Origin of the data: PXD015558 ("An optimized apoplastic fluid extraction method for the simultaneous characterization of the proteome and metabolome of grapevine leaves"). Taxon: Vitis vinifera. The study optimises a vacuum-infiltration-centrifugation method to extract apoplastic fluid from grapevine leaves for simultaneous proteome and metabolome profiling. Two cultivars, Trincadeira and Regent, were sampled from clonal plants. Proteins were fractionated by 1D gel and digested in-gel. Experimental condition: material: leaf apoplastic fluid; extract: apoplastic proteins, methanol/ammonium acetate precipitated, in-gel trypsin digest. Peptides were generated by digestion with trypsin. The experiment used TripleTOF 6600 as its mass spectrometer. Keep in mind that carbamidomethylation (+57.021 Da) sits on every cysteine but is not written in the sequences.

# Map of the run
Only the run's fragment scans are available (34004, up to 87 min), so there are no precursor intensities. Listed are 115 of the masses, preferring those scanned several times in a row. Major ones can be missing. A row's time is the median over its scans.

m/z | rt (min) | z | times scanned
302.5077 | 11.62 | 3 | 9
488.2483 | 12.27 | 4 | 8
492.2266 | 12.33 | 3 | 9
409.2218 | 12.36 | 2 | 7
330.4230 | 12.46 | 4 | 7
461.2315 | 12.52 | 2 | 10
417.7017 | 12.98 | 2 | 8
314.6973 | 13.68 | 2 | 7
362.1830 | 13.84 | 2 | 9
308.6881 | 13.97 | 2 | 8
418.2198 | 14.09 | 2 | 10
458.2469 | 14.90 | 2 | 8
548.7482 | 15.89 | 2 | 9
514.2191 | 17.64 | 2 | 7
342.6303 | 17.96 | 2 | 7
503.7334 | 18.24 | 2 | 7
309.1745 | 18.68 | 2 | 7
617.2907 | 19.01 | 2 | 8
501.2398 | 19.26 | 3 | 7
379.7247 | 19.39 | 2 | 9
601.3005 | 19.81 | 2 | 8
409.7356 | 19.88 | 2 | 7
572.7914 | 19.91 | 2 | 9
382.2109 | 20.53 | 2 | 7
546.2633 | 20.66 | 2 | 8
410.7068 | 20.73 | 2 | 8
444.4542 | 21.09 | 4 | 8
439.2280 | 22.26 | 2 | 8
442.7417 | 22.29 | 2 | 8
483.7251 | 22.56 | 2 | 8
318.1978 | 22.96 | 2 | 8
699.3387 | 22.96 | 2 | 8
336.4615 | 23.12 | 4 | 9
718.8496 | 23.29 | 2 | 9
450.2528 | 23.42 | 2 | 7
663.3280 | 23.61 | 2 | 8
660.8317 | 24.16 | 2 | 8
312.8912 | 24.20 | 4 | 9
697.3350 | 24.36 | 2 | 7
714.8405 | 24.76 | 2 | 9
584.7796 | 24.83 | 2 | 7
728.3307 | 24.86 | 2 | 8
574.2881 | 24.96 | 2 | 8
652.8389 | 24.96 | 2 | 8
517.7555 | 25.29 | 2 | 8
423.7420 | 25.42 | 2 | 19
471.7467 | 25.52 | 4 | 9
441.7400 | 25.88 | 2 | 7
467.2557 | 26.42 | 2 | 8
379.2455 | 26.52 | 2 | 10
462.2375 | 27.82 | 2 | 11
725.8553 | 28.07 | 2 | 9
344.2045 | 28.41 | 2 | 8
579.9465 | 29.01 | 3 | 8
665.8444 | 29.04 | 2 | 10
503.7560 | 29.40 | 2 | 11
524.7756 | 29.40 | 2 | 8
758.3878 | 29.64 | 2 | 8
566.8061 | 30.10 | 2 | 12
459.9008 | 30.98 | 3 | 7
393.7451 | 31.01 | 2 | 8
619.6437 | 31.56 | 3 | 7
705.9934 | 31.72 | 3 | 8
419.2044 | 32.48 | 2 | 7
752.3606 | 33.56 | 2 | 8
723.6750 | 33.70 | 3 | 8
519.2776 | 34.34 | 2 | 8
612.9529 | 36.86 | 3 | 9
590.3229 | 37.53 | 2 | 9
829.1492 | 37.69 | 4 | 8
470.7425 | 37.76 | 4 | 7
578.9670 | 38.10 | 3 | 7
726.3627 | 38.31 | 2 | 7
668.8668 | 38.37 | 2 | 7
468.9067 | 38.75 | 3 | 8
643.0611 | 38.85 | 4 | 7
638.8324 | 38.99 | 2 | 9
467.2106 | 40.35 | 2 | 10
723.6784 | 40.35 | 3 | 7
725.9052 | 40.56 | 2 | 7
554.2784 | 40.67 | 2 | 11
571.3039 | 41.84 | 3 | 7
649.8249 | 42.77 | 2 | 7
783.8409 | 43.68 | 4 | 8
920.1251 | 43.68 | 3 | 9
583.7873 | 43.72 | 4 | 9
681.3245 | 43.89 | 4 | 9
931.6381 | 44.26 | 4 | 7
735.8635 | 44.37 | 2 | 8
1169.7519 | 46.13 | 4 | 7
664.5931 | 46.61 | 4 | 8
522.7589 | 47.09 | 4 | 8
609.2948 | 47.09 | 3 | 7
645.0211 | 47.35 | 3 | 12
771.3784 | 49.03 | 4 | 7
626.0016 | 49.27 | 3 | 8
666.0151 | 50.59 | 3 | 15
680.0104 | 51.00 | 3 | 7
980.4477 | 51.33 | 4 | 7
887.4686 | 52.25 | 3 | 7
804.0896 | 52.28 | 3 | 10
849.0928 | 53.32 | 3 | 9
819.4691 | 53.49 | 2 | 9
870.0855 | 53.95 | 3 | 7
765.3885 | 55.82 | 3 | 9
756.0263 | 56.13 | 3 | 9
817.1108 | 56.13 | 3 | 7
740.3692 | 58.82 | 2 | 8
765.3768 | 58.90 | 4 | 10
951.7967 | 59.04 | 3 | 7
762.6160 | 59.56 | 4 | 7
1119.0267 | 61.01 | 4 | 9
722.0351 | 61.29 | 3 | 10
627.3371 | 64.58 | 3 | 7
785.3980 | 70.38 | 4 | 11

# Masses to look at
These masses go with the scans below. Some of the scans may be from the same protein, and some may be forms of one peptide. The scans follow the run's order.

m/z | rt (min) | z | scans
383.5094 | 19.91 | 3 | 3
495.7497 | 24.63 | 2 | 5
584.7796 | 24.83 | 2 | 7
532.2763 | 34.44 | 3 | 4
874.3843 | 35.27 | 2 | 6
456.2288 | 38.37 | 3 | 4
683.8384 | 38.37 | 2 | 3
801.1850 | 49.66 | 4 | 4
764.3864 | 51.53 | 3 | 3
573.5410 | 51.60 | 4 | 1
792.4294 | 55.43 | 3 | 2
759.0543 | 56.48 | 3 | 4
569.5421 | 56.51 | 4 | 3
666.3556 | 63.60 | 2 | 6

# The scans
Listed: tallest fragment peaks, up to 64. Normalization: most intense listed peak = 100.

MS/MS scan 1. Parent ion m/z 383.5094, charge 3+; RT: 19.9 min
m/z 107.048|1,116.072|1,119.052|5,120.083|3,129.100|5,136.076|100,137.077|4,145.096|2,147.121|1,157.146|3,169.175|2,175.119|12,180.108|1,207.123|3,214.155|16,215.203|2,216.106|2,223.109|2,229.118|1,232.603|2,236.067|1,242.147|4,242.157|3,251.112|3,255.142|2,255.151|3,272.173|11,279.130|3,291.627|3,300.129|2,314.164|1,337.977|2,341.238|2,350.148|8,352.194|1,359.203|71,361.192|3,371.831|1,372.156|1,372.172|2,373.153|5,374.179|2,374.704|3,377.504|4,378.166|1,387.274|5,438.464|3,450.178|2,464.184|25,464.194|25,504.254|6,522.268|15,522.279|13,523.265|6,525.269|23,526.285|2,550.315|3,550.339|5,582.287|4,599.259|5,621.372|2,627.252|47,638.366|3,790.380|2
Fragment ions: 136.076 immonium Y; 137.077 immonium Y isotope; 175.119 y1; 180.108 y3^2+; 232.603 b4^2+; 251.112 a2; 255.142 y2-NH3; 272.173 y2; 350.148 b3; 359.203 y3; 377.504 p-H2O^3+; 464.184 b4; 504.254 y8^2+; 522.268 y4; 523.265 y4 isotope; 599.259 a5; 627.252 b5
Plausible peptides: {"(+26)-DHANYYSPR": "80%"}

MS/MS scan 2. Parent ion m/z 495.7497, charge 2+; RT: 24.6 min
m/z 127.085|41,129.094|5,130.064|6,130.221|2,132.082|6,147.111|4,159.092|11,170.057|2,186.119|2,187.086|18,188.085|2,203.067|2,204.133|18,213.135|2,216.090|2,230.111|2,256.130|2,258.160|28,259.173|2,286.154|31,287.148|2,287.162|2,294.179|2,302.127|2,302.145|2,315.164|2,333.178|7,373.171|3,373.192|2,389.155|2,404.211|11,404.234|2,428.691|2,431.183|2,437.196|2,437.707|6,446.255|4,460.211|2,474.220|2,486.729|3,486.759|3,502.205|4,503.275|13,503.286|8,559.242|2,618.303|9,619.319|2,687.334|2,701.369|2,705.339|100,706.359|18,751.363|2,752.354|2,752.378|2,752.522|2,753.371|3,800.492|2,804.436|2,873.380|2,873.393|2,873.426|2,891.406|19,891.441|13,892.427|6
Fragment ions: 147.111 y1; 159.092 immonium W; 186.119 y2-H2O; 203.067 int. SD; 204.133 y2; 258.160 a2; 286.154 b2; 287.162 b2 isotope; 315.164 y3-H2O; 333.178 y3; 373.171 int. SDVA; 373.192 b3; 404.211 y4; 437.196 y8-H2O^2+; 437.707 y8-NH3^2+; 486.729 p-H2O^2+; 503.286 y5; 618.303 y6; 687.334 y7-H2O; 705.339 y7; 873.426 y8-H2O; 891.406 y8
Plausible peptides: {"VWSDVAEGK": "99%"}

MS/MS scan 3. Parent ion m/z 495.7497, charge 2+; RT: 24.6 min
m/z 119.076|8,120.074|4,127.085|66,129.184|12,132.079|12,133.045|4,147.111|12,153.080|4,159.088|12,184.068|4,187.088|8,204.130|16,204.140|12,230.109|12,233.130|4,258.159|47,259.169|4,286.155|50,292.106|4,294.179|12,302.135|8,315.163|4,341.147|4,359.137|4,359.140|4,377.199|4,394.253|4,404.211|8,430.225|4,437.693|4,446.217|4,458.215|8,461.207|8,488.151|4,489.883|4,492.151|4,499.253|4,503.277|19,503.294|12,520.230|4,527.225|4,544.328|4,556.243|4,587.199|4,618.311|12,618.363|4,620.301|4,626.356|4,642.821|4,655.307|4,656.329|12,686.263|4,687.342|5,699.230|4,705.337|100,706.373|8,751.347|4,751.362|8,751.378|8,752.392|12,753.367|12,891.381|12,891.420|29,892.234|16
Same precursor as scan 2 and at about the same time. The peaks in common include that scan's b2, y1, y2, y4, y5, y6, y7 and y8.
Fragment ions: 147.111 y1; 159.088 immonium W; 204.130 y2; 258.159 a2; 286.155 b2; 302.135 int. SDV; 315.163 y3-H2O; 404.211 y4; 437.693 y8-NH3^2+; 446.217 y8^2+; 503.277 y5; 618.311 y6; 687.342 y7-H2O; 705.337 y7; 891.420 y8
Plausible peptides: {"VWSDVAEGK": "99%"}

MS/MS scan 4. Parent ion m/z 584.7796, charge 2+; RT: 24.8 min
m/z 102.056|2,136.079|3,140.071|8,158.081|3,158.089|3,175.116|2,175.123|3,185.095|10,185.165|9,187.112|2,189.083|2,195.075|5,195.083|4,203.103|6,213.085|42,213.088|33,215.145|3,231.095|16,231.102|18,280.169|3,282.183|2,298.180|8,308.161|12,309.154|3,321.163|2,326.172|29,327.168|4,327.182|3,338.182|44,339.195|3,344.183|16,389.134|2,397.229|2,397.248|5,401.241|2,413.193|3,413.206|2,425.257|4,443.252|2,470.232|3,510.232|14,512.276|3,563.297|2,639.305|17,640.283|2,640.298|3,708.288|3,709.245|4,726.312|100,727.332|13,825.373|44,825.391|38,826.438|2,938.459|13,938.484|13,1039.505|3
Fragment ions: 102.056 a1; 175.116 y1; 187.112 int. VS; 203.103 a2; 213.088 b2-H2O; 231.095 b2; 326.172 b3-H2O; 338.182 y2; 344.183 b3; 389.134 int. SEGD; 401.241 int. TIVS; 413.193 y7^2+; 443.252 b4; 510.232 y4; 512.276 b5-H2O; 708.288 y6-H2O; 726.312 y6; 825.373 y7; 938.459 y8; 1039.505 y9
Plausible peptides: {"ETIVSEGDYR": "99%"}

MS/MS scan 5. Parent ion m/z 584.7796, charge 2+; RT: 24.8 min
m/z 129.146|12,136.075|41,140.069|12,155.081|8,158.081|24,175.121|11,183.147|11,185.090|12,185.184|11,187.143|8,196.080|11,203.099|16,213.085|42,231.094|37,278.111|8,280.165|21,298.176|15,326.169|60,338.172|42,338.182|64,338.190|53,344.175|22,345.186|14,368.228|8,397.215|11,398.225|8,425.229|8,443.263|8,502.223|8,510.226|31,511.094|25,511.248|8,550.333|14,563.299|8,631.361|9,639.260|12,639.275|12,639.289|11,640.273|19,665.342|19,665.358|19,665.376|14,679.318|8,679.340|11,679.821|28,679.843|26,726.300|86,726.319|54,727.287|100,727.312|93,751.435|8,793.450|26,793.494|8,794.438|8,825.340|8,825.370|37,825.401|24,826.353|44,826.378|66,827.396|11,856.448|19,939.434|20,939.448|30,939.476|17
The same precursor as scan 4 and at about the same time. Shared peaks include that scan's b2, b3, b4, y1, y2, y4, y6 and y7.
Fragment ions: 136.075 immonium Y; 175.121 y1; 203.099 a2; 213.085 b2-H2O; 231.094 b2; 326.169 b3-H2O; 338.182 y2; 344.175 b3; 425.229 b4-H2O; 443.263 b4; 510.226 y4; 511.248 y9-H2O^2+; 639.275 y5; 726.300 y6; 825.370 y7
Plausible peptides: {"ETIVSEGDYR": "99%"}
Another precursor seems to contribute: GGYVKDIYVR, charge 2, m/z 585.32; its peaks: 278.111 b3; 550.333 y4; 665.358 y5; 793.450 y6

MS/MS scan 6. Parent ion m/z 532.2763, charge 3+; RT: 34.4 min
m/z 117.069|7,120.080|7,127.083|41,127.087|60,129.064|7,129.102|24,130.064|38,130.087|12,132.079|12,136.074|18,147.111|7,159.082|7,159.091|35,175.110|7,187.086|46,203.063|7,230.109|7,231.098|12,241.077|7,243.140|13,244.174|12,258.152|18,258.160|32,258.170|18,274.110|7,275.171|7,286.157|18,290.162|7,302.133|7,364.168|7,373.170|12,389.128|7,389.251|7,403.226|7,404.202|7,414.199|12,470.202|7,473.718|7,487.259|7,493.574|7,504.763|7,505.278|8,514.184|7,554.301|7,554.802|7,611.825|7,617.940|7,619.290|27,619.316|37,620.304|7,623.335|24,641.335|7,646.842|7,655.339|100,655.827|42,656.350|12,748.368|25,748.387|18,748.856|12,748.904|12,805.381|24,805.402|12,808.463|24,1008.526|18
Against scan 2, this peptide measures about 604.32 Da heavier. Recurring here: scan 2's b2 and y1. Moved by the same mass: that scan's y2 to 808.463 (y7 here), y4 to 1008.526 (y9 here).
Fragment ions: 129.102 y1-H2O; 130.064 y2-NH3^2+; 130.087 y1-NH3; 136.074 immonium Y; 147.111 y1; 159.091 immonium W; 258.152 y2-H2O; 258.160 a2; 286.157 b2; 302.133 int. SDV; 373.170 b3; 389.251 y3; 470.202 b4-H2O; 504.763 y9^2+; 554.301 y10^2+; 554.802 y10^2+ isotope; 611.825 y11^2+; 623.335 y5; 646.842 y12-NH3^2+; 655.339 y12^2+; 748.368 y13^2+; 808.463 y7; 1008.526 y9
Plausible peptides: {"VWSDVAEGKYALEK": "99%"}

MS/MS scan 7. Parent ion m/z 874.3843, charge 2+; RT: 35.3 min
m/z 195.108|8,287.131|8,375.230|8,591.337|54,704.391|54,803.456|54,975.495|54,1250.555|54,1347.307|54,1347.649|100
Fragment ions: 375.230 y3; 704.391 y6; 803.456 y7; 975.495 y9; 1250.555 y11
Plausible peptides: {"NNGDPCDGDVLTDVTR": "90%"}

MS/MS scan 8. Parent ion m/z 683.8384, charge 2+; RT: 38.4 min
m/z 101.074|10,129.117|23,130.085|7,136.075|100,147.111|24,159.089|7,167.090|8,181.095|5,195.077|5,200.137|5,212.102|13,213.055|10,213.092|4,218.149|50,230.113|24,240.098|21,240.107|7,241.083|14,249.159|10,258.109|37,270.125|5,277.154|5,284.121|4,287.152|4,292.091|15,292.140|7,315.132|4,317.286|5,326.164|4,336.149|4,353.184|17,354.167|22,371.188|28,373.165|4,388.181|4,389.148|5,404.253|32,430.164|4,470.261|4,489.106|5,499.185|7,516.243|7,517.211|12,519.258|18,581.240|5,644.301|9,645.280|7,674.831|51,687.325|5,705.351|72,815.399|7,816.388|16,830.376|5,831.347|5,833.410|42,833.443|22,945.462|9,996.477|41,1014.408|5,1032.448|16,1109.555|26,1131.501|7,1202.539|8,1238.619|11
Fragment ions: 101.074 a1; 130.085 y1-NH3; 136.075 immonium Y; 147.111 y1; 159.089 immonium W; 200.137 y2-H2O; 218.149 y2; 230.113 a2; 240.098 b2-H2O; 241.083 b2-NH3; 249.159 int. LY-CO; 258.109 b2; 277.154 int. LY; 353.184 y6^2+; 354.167 b3-NH3; 371.188 b3; 373.165 int. DSVA; 389.148 int. WDS; 404.253 y4; 430.164 int. QWD; 516.243 b4-H2O; 517.211 b4-NH3; 519.258 y5; 644.301 b5-H2O; 645.280 b5-NH3; 674.831 p-H2O^2+; 687.325 y6-H2O; 705.351 y6; 815.399 y7-H2O; 816.388 y7-NH3; 830.376 b6-H2O; 831.347 b6-NH3; 833.410 y7; 996.477 y8; 1032.448 b8-H2O; 1109.555 y9; 1131.501 b9-H2O; 1202.539 b10-H2O; 1238.619 y10
Plausible peptides: {"QELYQWDSVAK": "99%"}

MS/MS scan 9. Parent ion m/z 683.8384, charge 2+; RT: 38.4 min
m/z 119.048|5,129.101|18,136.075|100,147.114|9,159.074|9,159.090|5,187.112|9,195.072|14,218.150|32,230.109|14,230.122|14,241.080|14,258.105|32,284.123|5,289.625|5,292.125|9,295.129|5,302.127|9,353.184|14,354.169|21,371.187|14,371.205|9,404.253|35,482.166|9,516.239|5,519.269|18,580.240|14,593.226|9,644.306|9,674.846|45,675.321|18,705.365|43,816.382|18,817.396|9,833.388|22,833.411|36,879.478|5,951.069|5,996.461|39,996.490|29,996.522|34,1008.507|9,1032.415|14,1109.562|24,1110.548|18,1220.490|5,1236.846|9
Same precursor as scan 8 and at about the same time. The peaks in common include scan 8's y2, y4, y5, y6, y6^2+, y7, y8 and y9.
Fragment ions: 129.101 y1-H2O; 136.075 immonium Y; 147.114 y1; 159.090 immonium W; 218.150 y2; 230.109 a2; 241.080 b2-NH3; 258.105 b2; 292.125 int. YQ; 353.184 y6^2+; 354.169 b3-NH3; 371.187 b3; 404.253 y4; 516.239 b4-H2O; 519.269 y5; 593.226 int. YQWD; 644.306 b5-H2O; 674.846 p-H2O^2+; 675.321 p-NH3^2+; 705.365 y6; 816.382 y7-NH3; 817.396 y7-NH3 isotope; 833.411 y7; 996.490 y8; 1032.415 b8-H2O; 1109.562 y9; 1110.548 y9 isotope
Plausible peptides: {"QELYQWDSVAK": "99%"}

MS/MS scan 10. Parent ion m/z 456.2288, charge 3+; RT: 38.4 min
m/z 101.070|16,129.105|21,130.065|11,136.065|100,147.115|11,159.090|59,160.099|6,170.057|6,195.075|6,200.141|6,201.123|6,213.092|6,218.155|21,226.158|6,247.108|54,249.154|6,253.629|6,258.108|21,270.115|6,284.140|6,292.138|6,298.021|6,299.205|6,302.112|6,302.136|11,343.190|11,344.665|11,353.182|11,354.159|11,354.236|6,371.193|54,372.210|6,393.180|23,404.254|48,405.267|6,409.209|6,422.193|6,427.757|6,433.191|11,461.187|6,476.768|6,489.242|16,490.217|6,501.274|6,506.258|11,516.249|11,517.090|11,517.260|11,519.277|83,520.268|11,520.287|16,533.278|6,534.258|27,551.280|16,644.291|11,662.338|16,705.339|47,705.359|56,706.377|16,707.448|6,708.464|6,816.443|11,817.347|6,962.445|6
Same neutral mass as scan 8, at another charge and at about the same time. Shared peaks include scan 8's b2, b3, y1, y2, y4, y6 and y6^2+.
Fragment ions: 101.070 a1; 129.105 y1-H2O; 147.115 y1; 159.090 immonium W; 200.141 y2-H2O; 201.123 y2-NH3; 218.155 y2; 258.108 b2; 299.205 y3-H2O; 302.112 int. WD; 302.136 int. DSV; 343.190 a3; 344.665 y6-NH3^2+; 353.182 y6^2+; 354.159 b3-NH3; 371.193 b3; 404.254 y4; 490.217 y8-NH3^2+; 501.274 y5-H2O; 506.258 a4; 516.249 b4-H2O; 519.277 y5; 520.287 y5 isotope; 534.258 b4; 644.291 b5-H2O; 705.359 y6
Plausible peptides: {"QELYQWDSVAK": "99%"}

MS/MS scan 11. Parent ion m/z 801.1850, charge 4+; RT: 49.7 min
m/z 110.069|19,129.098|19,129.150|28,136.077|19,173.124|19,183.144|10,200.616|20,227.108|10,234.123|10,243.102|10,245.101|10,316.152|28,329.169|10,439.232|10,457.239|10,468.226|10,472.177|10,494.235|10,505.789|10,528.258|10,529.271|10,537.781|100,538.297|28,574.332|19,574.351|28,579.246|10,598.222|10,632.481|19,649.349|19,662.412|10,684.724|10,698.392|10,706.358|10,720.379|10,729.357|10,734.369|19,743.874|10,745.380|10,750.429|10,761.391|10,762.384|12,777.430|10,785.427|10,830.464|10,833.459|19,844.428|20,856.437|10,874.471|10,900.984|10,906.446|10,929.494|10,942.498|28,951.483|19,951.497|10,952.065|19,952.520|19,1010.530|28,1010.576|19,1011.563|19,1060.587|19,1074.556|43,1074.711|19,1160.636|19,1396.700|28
Fragment ions: 110.069 immonium H; 136.077 immonium Y; 173.124 a2; 316.152 b3; 457.239 int. QNTI; 505.789 y10-CH4SO^2+; 528.258 int. HVYQ; 529.271 y10-NH3^2+; 537.781 y10^2+; 574.351 y6; 698.392 b13^2+; 734.369 b7; 830.464 y8; 833.459 b8; 900.984 b16^2+; 942.498 b17-H2O^2+; 951.497 b17^2+; 952.520 b26^3+; 1010.576 y10-CH4SO; 1011.563 y10-CH4SO isotope; 1060.587 b10; 1074.556 y10
Plausible peptides: {"SLDAPLHVINVHVYQNTILPM(ox)QQGGLISK": "90%"}

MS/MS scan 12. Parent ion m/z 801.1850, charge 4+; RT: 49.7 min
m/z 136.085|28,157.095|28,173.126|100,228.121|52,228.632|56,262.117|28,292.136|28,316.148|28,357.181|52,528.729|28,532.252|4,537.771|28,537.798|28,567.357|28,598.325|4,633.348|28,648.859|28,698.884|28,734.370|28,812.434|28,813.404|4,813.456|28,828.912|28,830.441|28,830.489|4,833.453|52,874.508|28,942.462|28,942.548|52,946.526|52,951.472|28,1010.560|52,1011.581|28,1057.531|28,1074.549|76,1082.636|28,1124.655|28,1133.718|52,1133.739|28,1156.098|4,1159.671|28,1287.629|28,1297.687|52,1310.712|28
Same precursor as scan 11 and at about the same time. Shared peaks include that scan's b3, b7, b8, y10 and y10^2+.
Fragment ions: 173.126 a2; 316.148 b3; 537.771 y10^2+; 648.859 b12^2+; 734.370 b7; 812.434 y8-H2O; 813.456 y8-NH3; 830.489 y8; 833.453 b8; 942.462 b17-H2O^2+; 946.526 b9; 951.472 b17^2+; 1010.560 y10-CH4SO; 1057.531 y10-NH3; 1074.549 y10; 1159.671 b11
Plausible peptides: {"SLDAPLHVINVHVYQNTILPM(ox)QQGGLISK": "90%"}

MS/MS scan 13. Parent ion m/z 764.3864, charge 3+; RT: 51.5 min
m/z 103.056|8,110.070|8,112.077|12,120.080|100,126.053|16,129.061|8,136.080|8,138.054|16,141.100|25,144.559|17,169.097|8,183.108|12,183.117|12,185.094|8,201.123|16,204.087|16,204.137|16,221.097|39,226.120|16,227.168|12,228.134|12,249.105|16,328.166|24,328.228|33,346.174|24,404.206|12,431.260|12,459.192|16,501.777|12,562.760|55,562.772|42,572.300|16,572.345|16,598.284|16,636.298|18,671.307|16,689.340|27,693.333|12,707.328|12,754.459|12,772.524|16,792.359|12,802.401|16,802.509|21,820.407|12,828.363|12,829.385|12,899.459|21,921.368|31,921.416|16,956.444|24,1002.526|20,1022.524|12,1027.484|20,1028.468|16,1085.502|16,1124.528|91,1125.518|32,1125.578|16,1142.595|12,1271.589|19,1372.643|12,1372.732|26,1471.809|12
Fragment ions: 110.070 immonium H; 120.080 immonium F; 141.100 int. PA-CO; 169.097 int. PA; 183.108 int. VT-H2O; 185.094 b2-CH4SO; 201.123 int. VT; 204.137 y2; 221.097 a2; 226.120 int. PAG; 328.166 int. TPF-H2O; 346.174 int. TPF; 404.206 y4; 562.772 y12^2+; 572.345 int. PFTLI; 598.284 y6; 636.298 y13^2+; 689.340 b6-H2O; 707.328 b6; 802.401 b7-H2O; 820.407 b7; 828.363 y8; 956.444 y10; 1002.526 b9-H2O; 1027.484 y11; 1124.528 y12; 1125.518 y12 isotope; 1271.589 y13; 1372.643 y14
Plausible peptides: {"M(ox)TPFTLIVTFPAGATEGHAEGK": "99%"}

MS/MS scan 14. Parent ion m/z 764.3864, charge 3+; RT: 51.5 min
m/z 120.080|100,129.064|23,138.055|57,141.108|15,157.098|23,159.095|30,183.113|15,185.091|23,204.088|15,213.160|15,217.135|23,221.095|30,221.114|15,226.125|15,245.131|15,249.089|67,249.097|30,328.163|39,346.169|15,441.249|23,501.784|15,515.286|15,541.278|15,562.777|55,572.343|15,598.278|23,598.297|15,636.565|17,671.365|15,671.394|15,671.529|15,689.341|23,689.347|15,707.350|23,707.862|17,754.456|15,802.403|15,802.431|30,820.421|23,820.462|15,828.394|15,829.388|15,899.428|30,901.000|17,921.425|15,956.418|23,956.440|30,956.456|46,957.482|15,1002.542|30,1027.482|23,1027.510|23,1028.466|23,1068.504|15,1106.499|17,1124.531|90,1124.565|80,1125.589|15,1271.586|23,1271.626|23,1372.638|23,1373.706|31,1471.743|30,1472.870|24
Same precursor as scan 13 and at about the same time. Recurring here: that scan's b7, y6, y10, y11, y12, y12^2+, y13 and y14.
Fragment ions: 120.080 immonium F; 129.064 int. AG; 185.091 b2-CH4SO; 213.160 int. IV; 217.135 int. PF-CO; 221.095 a2; 245.131 int. PF; 249.089 b2; 541.278 y5; 562.777 y12^2+; 572.343 int. PFTLI; 598.297 y6; 689.341 b6-H2O; 707.350 b6; 802.431 b7-H2O; 820.421 b7; 828.394 y8; 829.388 y8 isotope; 899.428 y9; 956.440 y10; 1002.542 b9-H2O; 1027.482 y11; 1106.499 y12-H2O; 1124.531 y12; 1271.586 y13; 1372.638 y14; 1471.743 y15
Plausible peptides: {"M(ox)TPFTLIVTFPAGATEGHAEGK": "99%"}

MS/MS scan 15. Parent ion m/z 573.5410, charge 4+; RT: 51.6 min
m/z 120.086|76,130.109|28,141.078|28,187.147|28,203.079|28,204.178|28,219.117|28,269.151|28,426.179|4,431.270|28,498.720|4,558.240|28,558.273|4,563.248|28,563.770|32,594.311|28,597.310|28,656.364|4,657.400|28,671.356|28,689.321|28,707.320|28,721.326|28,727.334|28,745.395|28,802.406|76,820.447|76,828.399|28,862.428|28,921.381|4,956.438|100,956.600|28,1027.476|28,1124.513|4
Same neutral mass as scan 13, at another charge and at about the same time. The peaks in common include scan 13's b6, y10, y11 and y12.
Fragment ions: 689.321 b6-H2O; 707.320 b6; 727.334 y7; 802.406 b7-H2O; 820.447 b7; 828.399 y8; 956.438 y10; 1027.476 y11; 1124.513 y12
Plausible peptides: {"M(ox)TPFTLIVTFPAGATEGHAEGK": "90%"}

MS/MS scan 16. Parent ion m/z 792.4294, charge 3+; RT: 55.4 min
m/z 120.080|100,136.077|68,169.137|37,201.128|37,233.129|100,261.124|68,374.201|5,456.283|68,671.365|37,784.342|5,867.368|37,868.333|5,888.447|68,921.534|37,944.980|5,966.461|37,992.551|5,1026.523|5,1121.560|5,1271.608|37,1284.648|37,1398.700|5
Fragment ions: 136.077 immonium Y; 233.129 int. PY-CO; 261.124 int. PY; 374.201 int. LPY; 456.283 y4; 671.365 y7; 888.447 y16^2+; 921.534 y9; 944.980 y17^2+; 992.551 y10; 1026.523 y18^2+; 1121.560 y11; 1284.648 y12; 1398.700 y13
Plausible peptides: {"LLPYLYTLNYEAHISGAPIAR": "90%"}

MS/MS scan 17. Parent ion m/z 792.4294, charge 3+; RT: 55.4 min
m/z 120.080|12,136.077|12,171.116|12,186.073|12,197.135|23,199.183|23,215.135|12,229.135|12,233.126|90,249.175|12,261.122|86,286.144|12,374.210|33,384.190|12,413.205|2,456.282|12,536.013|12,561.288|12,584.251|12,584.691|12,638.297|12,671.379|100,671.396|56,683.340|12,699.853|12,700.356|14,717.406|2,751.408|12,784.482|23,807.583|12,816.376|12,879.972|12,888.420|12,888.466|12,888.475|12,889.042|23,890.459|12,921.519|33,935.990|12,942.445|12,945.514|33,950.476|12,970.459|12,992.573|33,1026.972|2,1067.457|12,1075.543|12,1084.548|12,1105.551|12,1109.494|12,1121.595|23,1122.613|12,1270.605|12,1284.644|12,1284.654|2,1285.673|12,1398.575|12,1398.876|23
The same precursor as scan 16 and at about the same time. Recurring here: scan 16's y4, y7, y9, y10, y12 and y16^2+.
Fragment ions: 136.077 immonium Y; 199.183 a2; 229.135 y2-NH3; 374.210 int. LPY; 456.282 y4; 561.288 y11^2+; 671.379 y7; 699.853 y13^2+; 700.356 y13^2+ isotope; 784.482 y8; 879.972 y16-NH3^2+; 888.466 y16^2+; 921.519 y9; 935.990 y17-H2O^2+; 992.573 y10; 1121.595 y11; 1122.613 y20-H2O^2+; 1284.654 y12
Plausible peptides: {"LLPYLYTLNYEAHISGAPIAR": "90%"}

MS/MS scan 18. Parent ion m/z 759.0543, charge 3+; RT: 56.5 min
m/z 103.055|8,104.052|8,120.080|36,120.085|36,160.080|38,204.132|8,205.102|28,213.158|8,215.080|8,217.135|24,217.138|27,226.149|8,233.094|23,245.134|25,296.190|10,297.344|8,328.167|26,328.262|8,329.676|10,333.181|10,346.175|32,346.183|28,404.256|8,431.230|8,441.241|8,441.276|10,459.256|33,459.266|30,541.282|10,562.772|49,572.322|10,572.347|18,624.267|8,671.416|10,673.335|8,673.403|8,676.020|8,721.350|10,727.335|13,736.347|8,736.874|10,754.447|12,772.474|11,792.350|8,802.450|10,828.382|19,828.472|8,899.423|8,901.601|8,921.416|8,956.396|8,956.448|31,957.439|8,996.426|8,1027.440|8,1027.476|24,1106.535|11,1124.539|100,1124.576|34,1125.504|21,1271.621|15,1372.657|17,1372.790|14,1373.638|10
Compared with scan 15, the neutral mass is about 15.99 Da lighter. The peaks in common include that scan's y7, y8, y10 and y11.
Fragment ions: 104.052 immonium M; 120.080 immonium F; 204.132 y2; 205.102 a2; 213.158 int. IV; 215.080 b2-H2O; 233.094 b2; 328.167 int. TPF-H2O; 333.181 y3; 346.175 int. TPF; 459.256 int. PFTL; 541.282 y5; 562.772 y12^2+; 572.347 int. PFTLI; 671.416 int. PFTLIV; 673.335 b6-H2O; 727.335 y7; 736.347 y15^2+; 828.382 y8; 899.423 y9; 956.448 y10; 957.439 y10 isotope; 1027.476 y11; 1106.535 y12-H2O; 1124.539 y12; 1271.621 y13; 1372.657 y14; 1373.638 y14 isotope
Plausible peptides: {"MTPFTLIVTFPAGATEGHAEGK": "99%"}

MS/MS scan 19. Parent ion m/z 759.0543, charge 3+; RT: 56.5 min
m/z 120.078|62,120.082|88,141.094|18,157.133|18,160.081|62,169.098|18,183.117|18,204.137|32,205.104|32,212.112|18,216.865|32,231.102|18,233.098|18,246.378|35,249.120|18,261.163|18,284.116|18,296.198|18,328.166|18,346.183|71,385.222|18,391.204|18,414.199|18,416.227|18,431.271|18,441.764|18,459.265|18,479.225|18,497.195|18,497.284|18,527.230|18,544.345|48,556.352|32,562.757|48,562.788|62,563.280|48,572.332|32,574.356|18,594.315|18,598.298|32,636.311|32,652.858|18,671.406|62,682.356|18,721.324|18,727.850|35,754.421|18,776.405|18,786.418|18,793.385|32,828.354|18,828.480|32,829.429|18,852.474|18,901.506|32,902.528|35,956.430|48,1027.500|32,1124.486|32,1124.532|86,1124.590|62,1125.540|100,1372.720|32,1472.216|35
The same precursor as scan 18 and at about the same time. The peaks in common include scan 18's b2, y2, y10, y12 and y12^2+.
Fragment ions: 120.082 immonium F; 204.137 y2; 205.104 a2; 233.098 b2; 328.166 int. TPF-H2O; 346.183 int. TPF; 459.265 int. PFTL; 562.757 y12^2+; 598.298 y6; 636.311 y13^2+; 727.850 y15-NH3^2+; 786.418 b7-H2O; 828.354 y8; 956.430 y10; 1027.500 y11; 1124.532 y12; 1125.540 y12 isotope
Plausible peptides: {"MTPFTLIVTFPAGATEGHAEGK": "90%"}

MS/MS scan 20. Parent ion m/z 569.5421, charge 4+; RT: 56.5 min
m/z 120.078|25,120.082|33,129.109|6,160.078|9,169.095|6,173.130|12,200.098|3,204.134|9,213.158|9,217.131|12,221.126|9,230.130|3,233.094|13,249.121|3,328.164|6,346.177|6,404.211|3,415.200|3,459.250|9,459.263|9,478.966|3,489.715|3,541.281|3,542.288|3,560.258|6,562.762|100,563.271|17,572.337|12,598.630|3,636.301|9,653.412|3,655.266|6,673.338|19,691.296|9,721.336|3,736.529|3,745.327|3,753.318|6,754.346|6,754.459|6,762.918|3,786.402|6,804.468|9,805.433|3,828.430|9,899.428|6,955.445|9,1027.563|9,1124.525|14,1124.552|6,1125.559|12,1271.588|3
Same neutral mass as scan 18, at another charge and at about the same time. Shared peaks include scan 18's b2, y2, y5, y9, y12 and y12^2+.
Fragment ions: 120.082 immonium F; 169.095 int. PA; 200.098 y6^3+; 204.134 y2; 213.158 int. IV; 221.126 int. FT-CO; 233.094 b2; 249.121 int. FT; 328.164 int. TPF-H2O; 346.177 int. TPF; 404.211 y4; 459.263 int. PFTL; 541.281 y5; 560.258 b5-H2O; 562.762 y12^2+; 563.271 y12^2+ isotope; 572.337 int. PFTLI; 636.301 y13^2+; 673.338 b6-H2O; 786.402 b7-H2O; 899.428 y9; 1124.525 y12; 1271.588 y13
Plausible peptides: {"MTPFTLIVTFPAGATEGHAEGK": "90%"}

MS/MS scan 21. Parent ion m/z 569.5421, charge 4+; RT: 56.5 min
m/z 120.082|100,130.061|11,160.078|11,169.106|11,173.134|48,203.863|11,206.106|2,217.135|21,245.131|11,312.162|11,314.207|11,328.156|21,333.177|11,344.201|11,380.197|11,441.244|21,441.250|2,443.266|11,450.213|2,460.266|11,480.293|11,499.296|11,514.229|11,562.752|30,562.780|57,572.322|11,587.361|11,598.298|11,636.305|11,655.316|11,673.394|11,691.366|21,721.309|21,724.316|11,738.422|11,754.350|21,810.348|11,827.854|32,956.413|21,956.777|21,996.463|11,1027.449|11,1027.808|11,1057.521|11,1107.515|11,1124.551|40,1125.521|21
Same neutral mass as scan 18, at another charge and at about the same time. Recurring here: scan 18's y3, y12 and y12^2+.
Fragment ions: 120.082 immonium F; 314.207 int. IVT; 333.177 y3; 450.213 y9^2+; 514.229 y11^2+; 562.780 y12^2+; 598.298 y6; 636.305 y13^2+; 691.366 b6; 810.348 y8-H2O; 956.413 y10; 1027.449 y11; 1107.515 y12-NH3; 1124.551 y12
Plausible peptides: {"MTPFTLIVTFPAGATEGHAEGK": "90%"}

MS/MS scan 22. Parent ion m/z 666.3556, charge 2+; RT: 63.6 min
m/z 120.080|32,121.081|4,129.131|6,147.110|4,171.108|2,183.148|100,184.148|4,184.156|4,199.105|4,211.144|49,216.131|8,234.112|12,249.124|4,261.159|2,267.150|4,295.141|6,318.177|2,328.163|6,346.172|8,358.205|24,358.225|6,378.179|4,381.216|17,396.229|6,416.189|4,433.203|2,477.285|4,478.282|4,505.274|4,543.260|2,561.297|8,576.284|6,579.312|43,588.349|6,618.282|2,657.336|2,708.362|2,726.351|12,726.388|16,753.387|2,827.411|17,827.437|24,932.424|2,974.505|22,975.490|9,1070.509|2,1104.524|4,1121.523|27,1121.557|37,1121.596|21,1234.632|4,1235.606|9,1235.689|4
Fragment ions: 120.080 immonium F; 121.081 immonium F isotope; 147.110 y1; 171.108 int. PT-CO; 183.148 a2; 184.148 a2 isotope; 199.105 int. PT; 211.144 b2; 216.131 y2-H2O; 249.124 int. FT; 261.159 int. LF; 267.150 int. FF-CO; 295.141 int. FF; 328.163 int. TFP-H2O; 346.172 int. TFP; 358.205 b3; 381.216 y3; 433.203 int. PTFS; 477.285 a4; 505.274 b4; 543.260 int. FFTF; 561.297 y9^2+; 579.312 y5; 657.336 p-H2O^2+; 708.362 y6-H2O; 726.388 y6; 753.387 b6; 827.437 y7; 974.505 y8; 1104.524 y9-NH3; 1121.557 y9; 1234.632 y10
Plausible peptides: {"PLFFTFPTFSK": "99%"}

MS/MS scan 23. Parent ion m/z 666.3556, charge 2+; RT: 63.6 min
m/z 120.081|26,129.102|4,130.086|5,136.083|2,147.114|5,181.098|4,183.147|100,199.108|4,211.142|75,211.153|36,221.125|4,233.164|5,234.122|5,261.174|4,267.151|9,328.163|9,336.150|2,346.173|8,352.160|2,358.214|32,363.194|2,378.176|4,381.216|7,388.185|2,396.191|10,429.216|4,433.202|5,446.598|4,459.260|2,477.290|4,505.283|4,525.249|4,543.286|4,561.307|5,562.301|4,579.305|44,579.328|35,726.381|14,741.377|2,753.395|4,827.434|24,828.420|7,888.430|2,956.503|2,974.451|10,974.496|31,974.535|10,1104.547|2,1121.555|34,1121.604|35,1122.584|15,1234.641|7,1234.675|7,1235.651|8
Same precursor as scan 22 and at about the same time. Shared peaks include that scan's y3, y5, y6, y7, y8, y9, y9^2+ and y10.
Fragment ions: 120.081 immonium F; 129.102 y1-H2O; 130.086 y1-NH3; 147.114 y1; 181.098 int. PT-H2O; 183.147 a2; 199.108 int. PT; 211.142 b2; 328.163 int. TFP-H2O; 336.150 int. TFS; 346.173 int. TFP; 358.214 b3; 363.194 y3-H2O; 378.176 int. FFT-H2O; 381.216 y3; 396.191 int. FFT; 433.202 int. PTFS; 477.290 a4; 505.283 b4; 561.307 y9^2+; 562.301 y5-NH3; 579.305 y5; 726.381 y6; 753.395 b6; 827.434 y7; 956.503 y8-H2O; 974.496 y8; 1104.547 y9-NH3; 1121.555 y9; 1234.641 y10; 1235.651 y10 isotope
Plausible peptides: {"PLFFTFPTFSK": "99%"}

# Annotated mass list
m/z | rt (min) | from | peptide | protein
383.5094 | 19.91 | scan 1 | (+26)-DHANYYSPR (uncertain) | Alpha-xylosidase 1 (A0ABY9BC27), if the peptide is right
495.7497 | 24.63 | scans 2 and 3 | VWSDVAEGK | Alpha-xylosidase 1 (A0ABY9BC27)
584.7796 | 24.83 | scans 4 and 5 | ETIVSEGDYR | Alpha-xylosidase 1 (A0ABY9BC27)
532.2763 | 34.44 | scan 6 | VWSDVAEGKYALEK | Alpha-xylosidase 1 (A0ABY9BC27)
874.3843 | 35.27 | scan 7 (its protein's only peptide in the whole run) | NNGDPCDGDVLTDVTR | DUF7705 domain-containing protein (A5B906) (rests on one peptide)
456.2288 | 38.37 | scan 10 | QELYQWDSVAK | Alpha-xylosidase 1 (A0ABY9BC27)
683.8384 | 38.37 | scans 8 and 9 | QELYQWDSVAK | Alpha-xylosidase 1 (A0ABY9BC27)
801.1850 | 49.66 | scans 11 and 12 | SLDAPLHVINVHVYQNTILPM(ox)QQGGLISK | Alpha-xylosidase 1 (A0ABY9BC27)
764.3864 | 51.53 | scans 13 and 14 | M(ox)TPFTLIVTFPAGATEGHAEGK | Alpha-xylosidase 1 (A0ABY9BC27)
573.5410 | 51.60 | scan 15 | M(ox)TPFTLIVTFPAGATEGHAEGK | Alpha-xylosidase 1 (A0ABY9BC27)
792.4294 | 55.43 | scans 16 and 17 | LLPYLYTLNYEAHISGAPIAR | Alpha-xylosidase 1 (A0ABY9BC27)
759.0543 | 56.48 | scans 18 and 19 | MTPFTLIVTFPAGATEGHAEGK | Alpha-xylosidase 1 (A0ABY9BC27)
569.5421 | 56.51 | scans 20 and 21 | MTPFTLIVTFPAGATEGHAEGK | Alpha-xylosidase 1 (A0ABY9BC27)
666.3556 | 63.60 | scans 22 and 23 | PLFFTFPTFSK | Alpha-xylosidase 1 (A0ABY9BC27)

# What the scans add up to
- Scans 2, 3, 4, 5, 6, 8, 9, 10, 11, 12, 13, 14, 15, 16, 17, 18, 19, 20, 21, 22 and 23: 8 peptides of Alpha-xylosidase 1 (VitviT2T_000272, A0ABY9BC27). These scans cover residues 634-644, 656-687, 731-769, 773-794 and 828-841 of its 924 residues. Scan 1 may belong here too.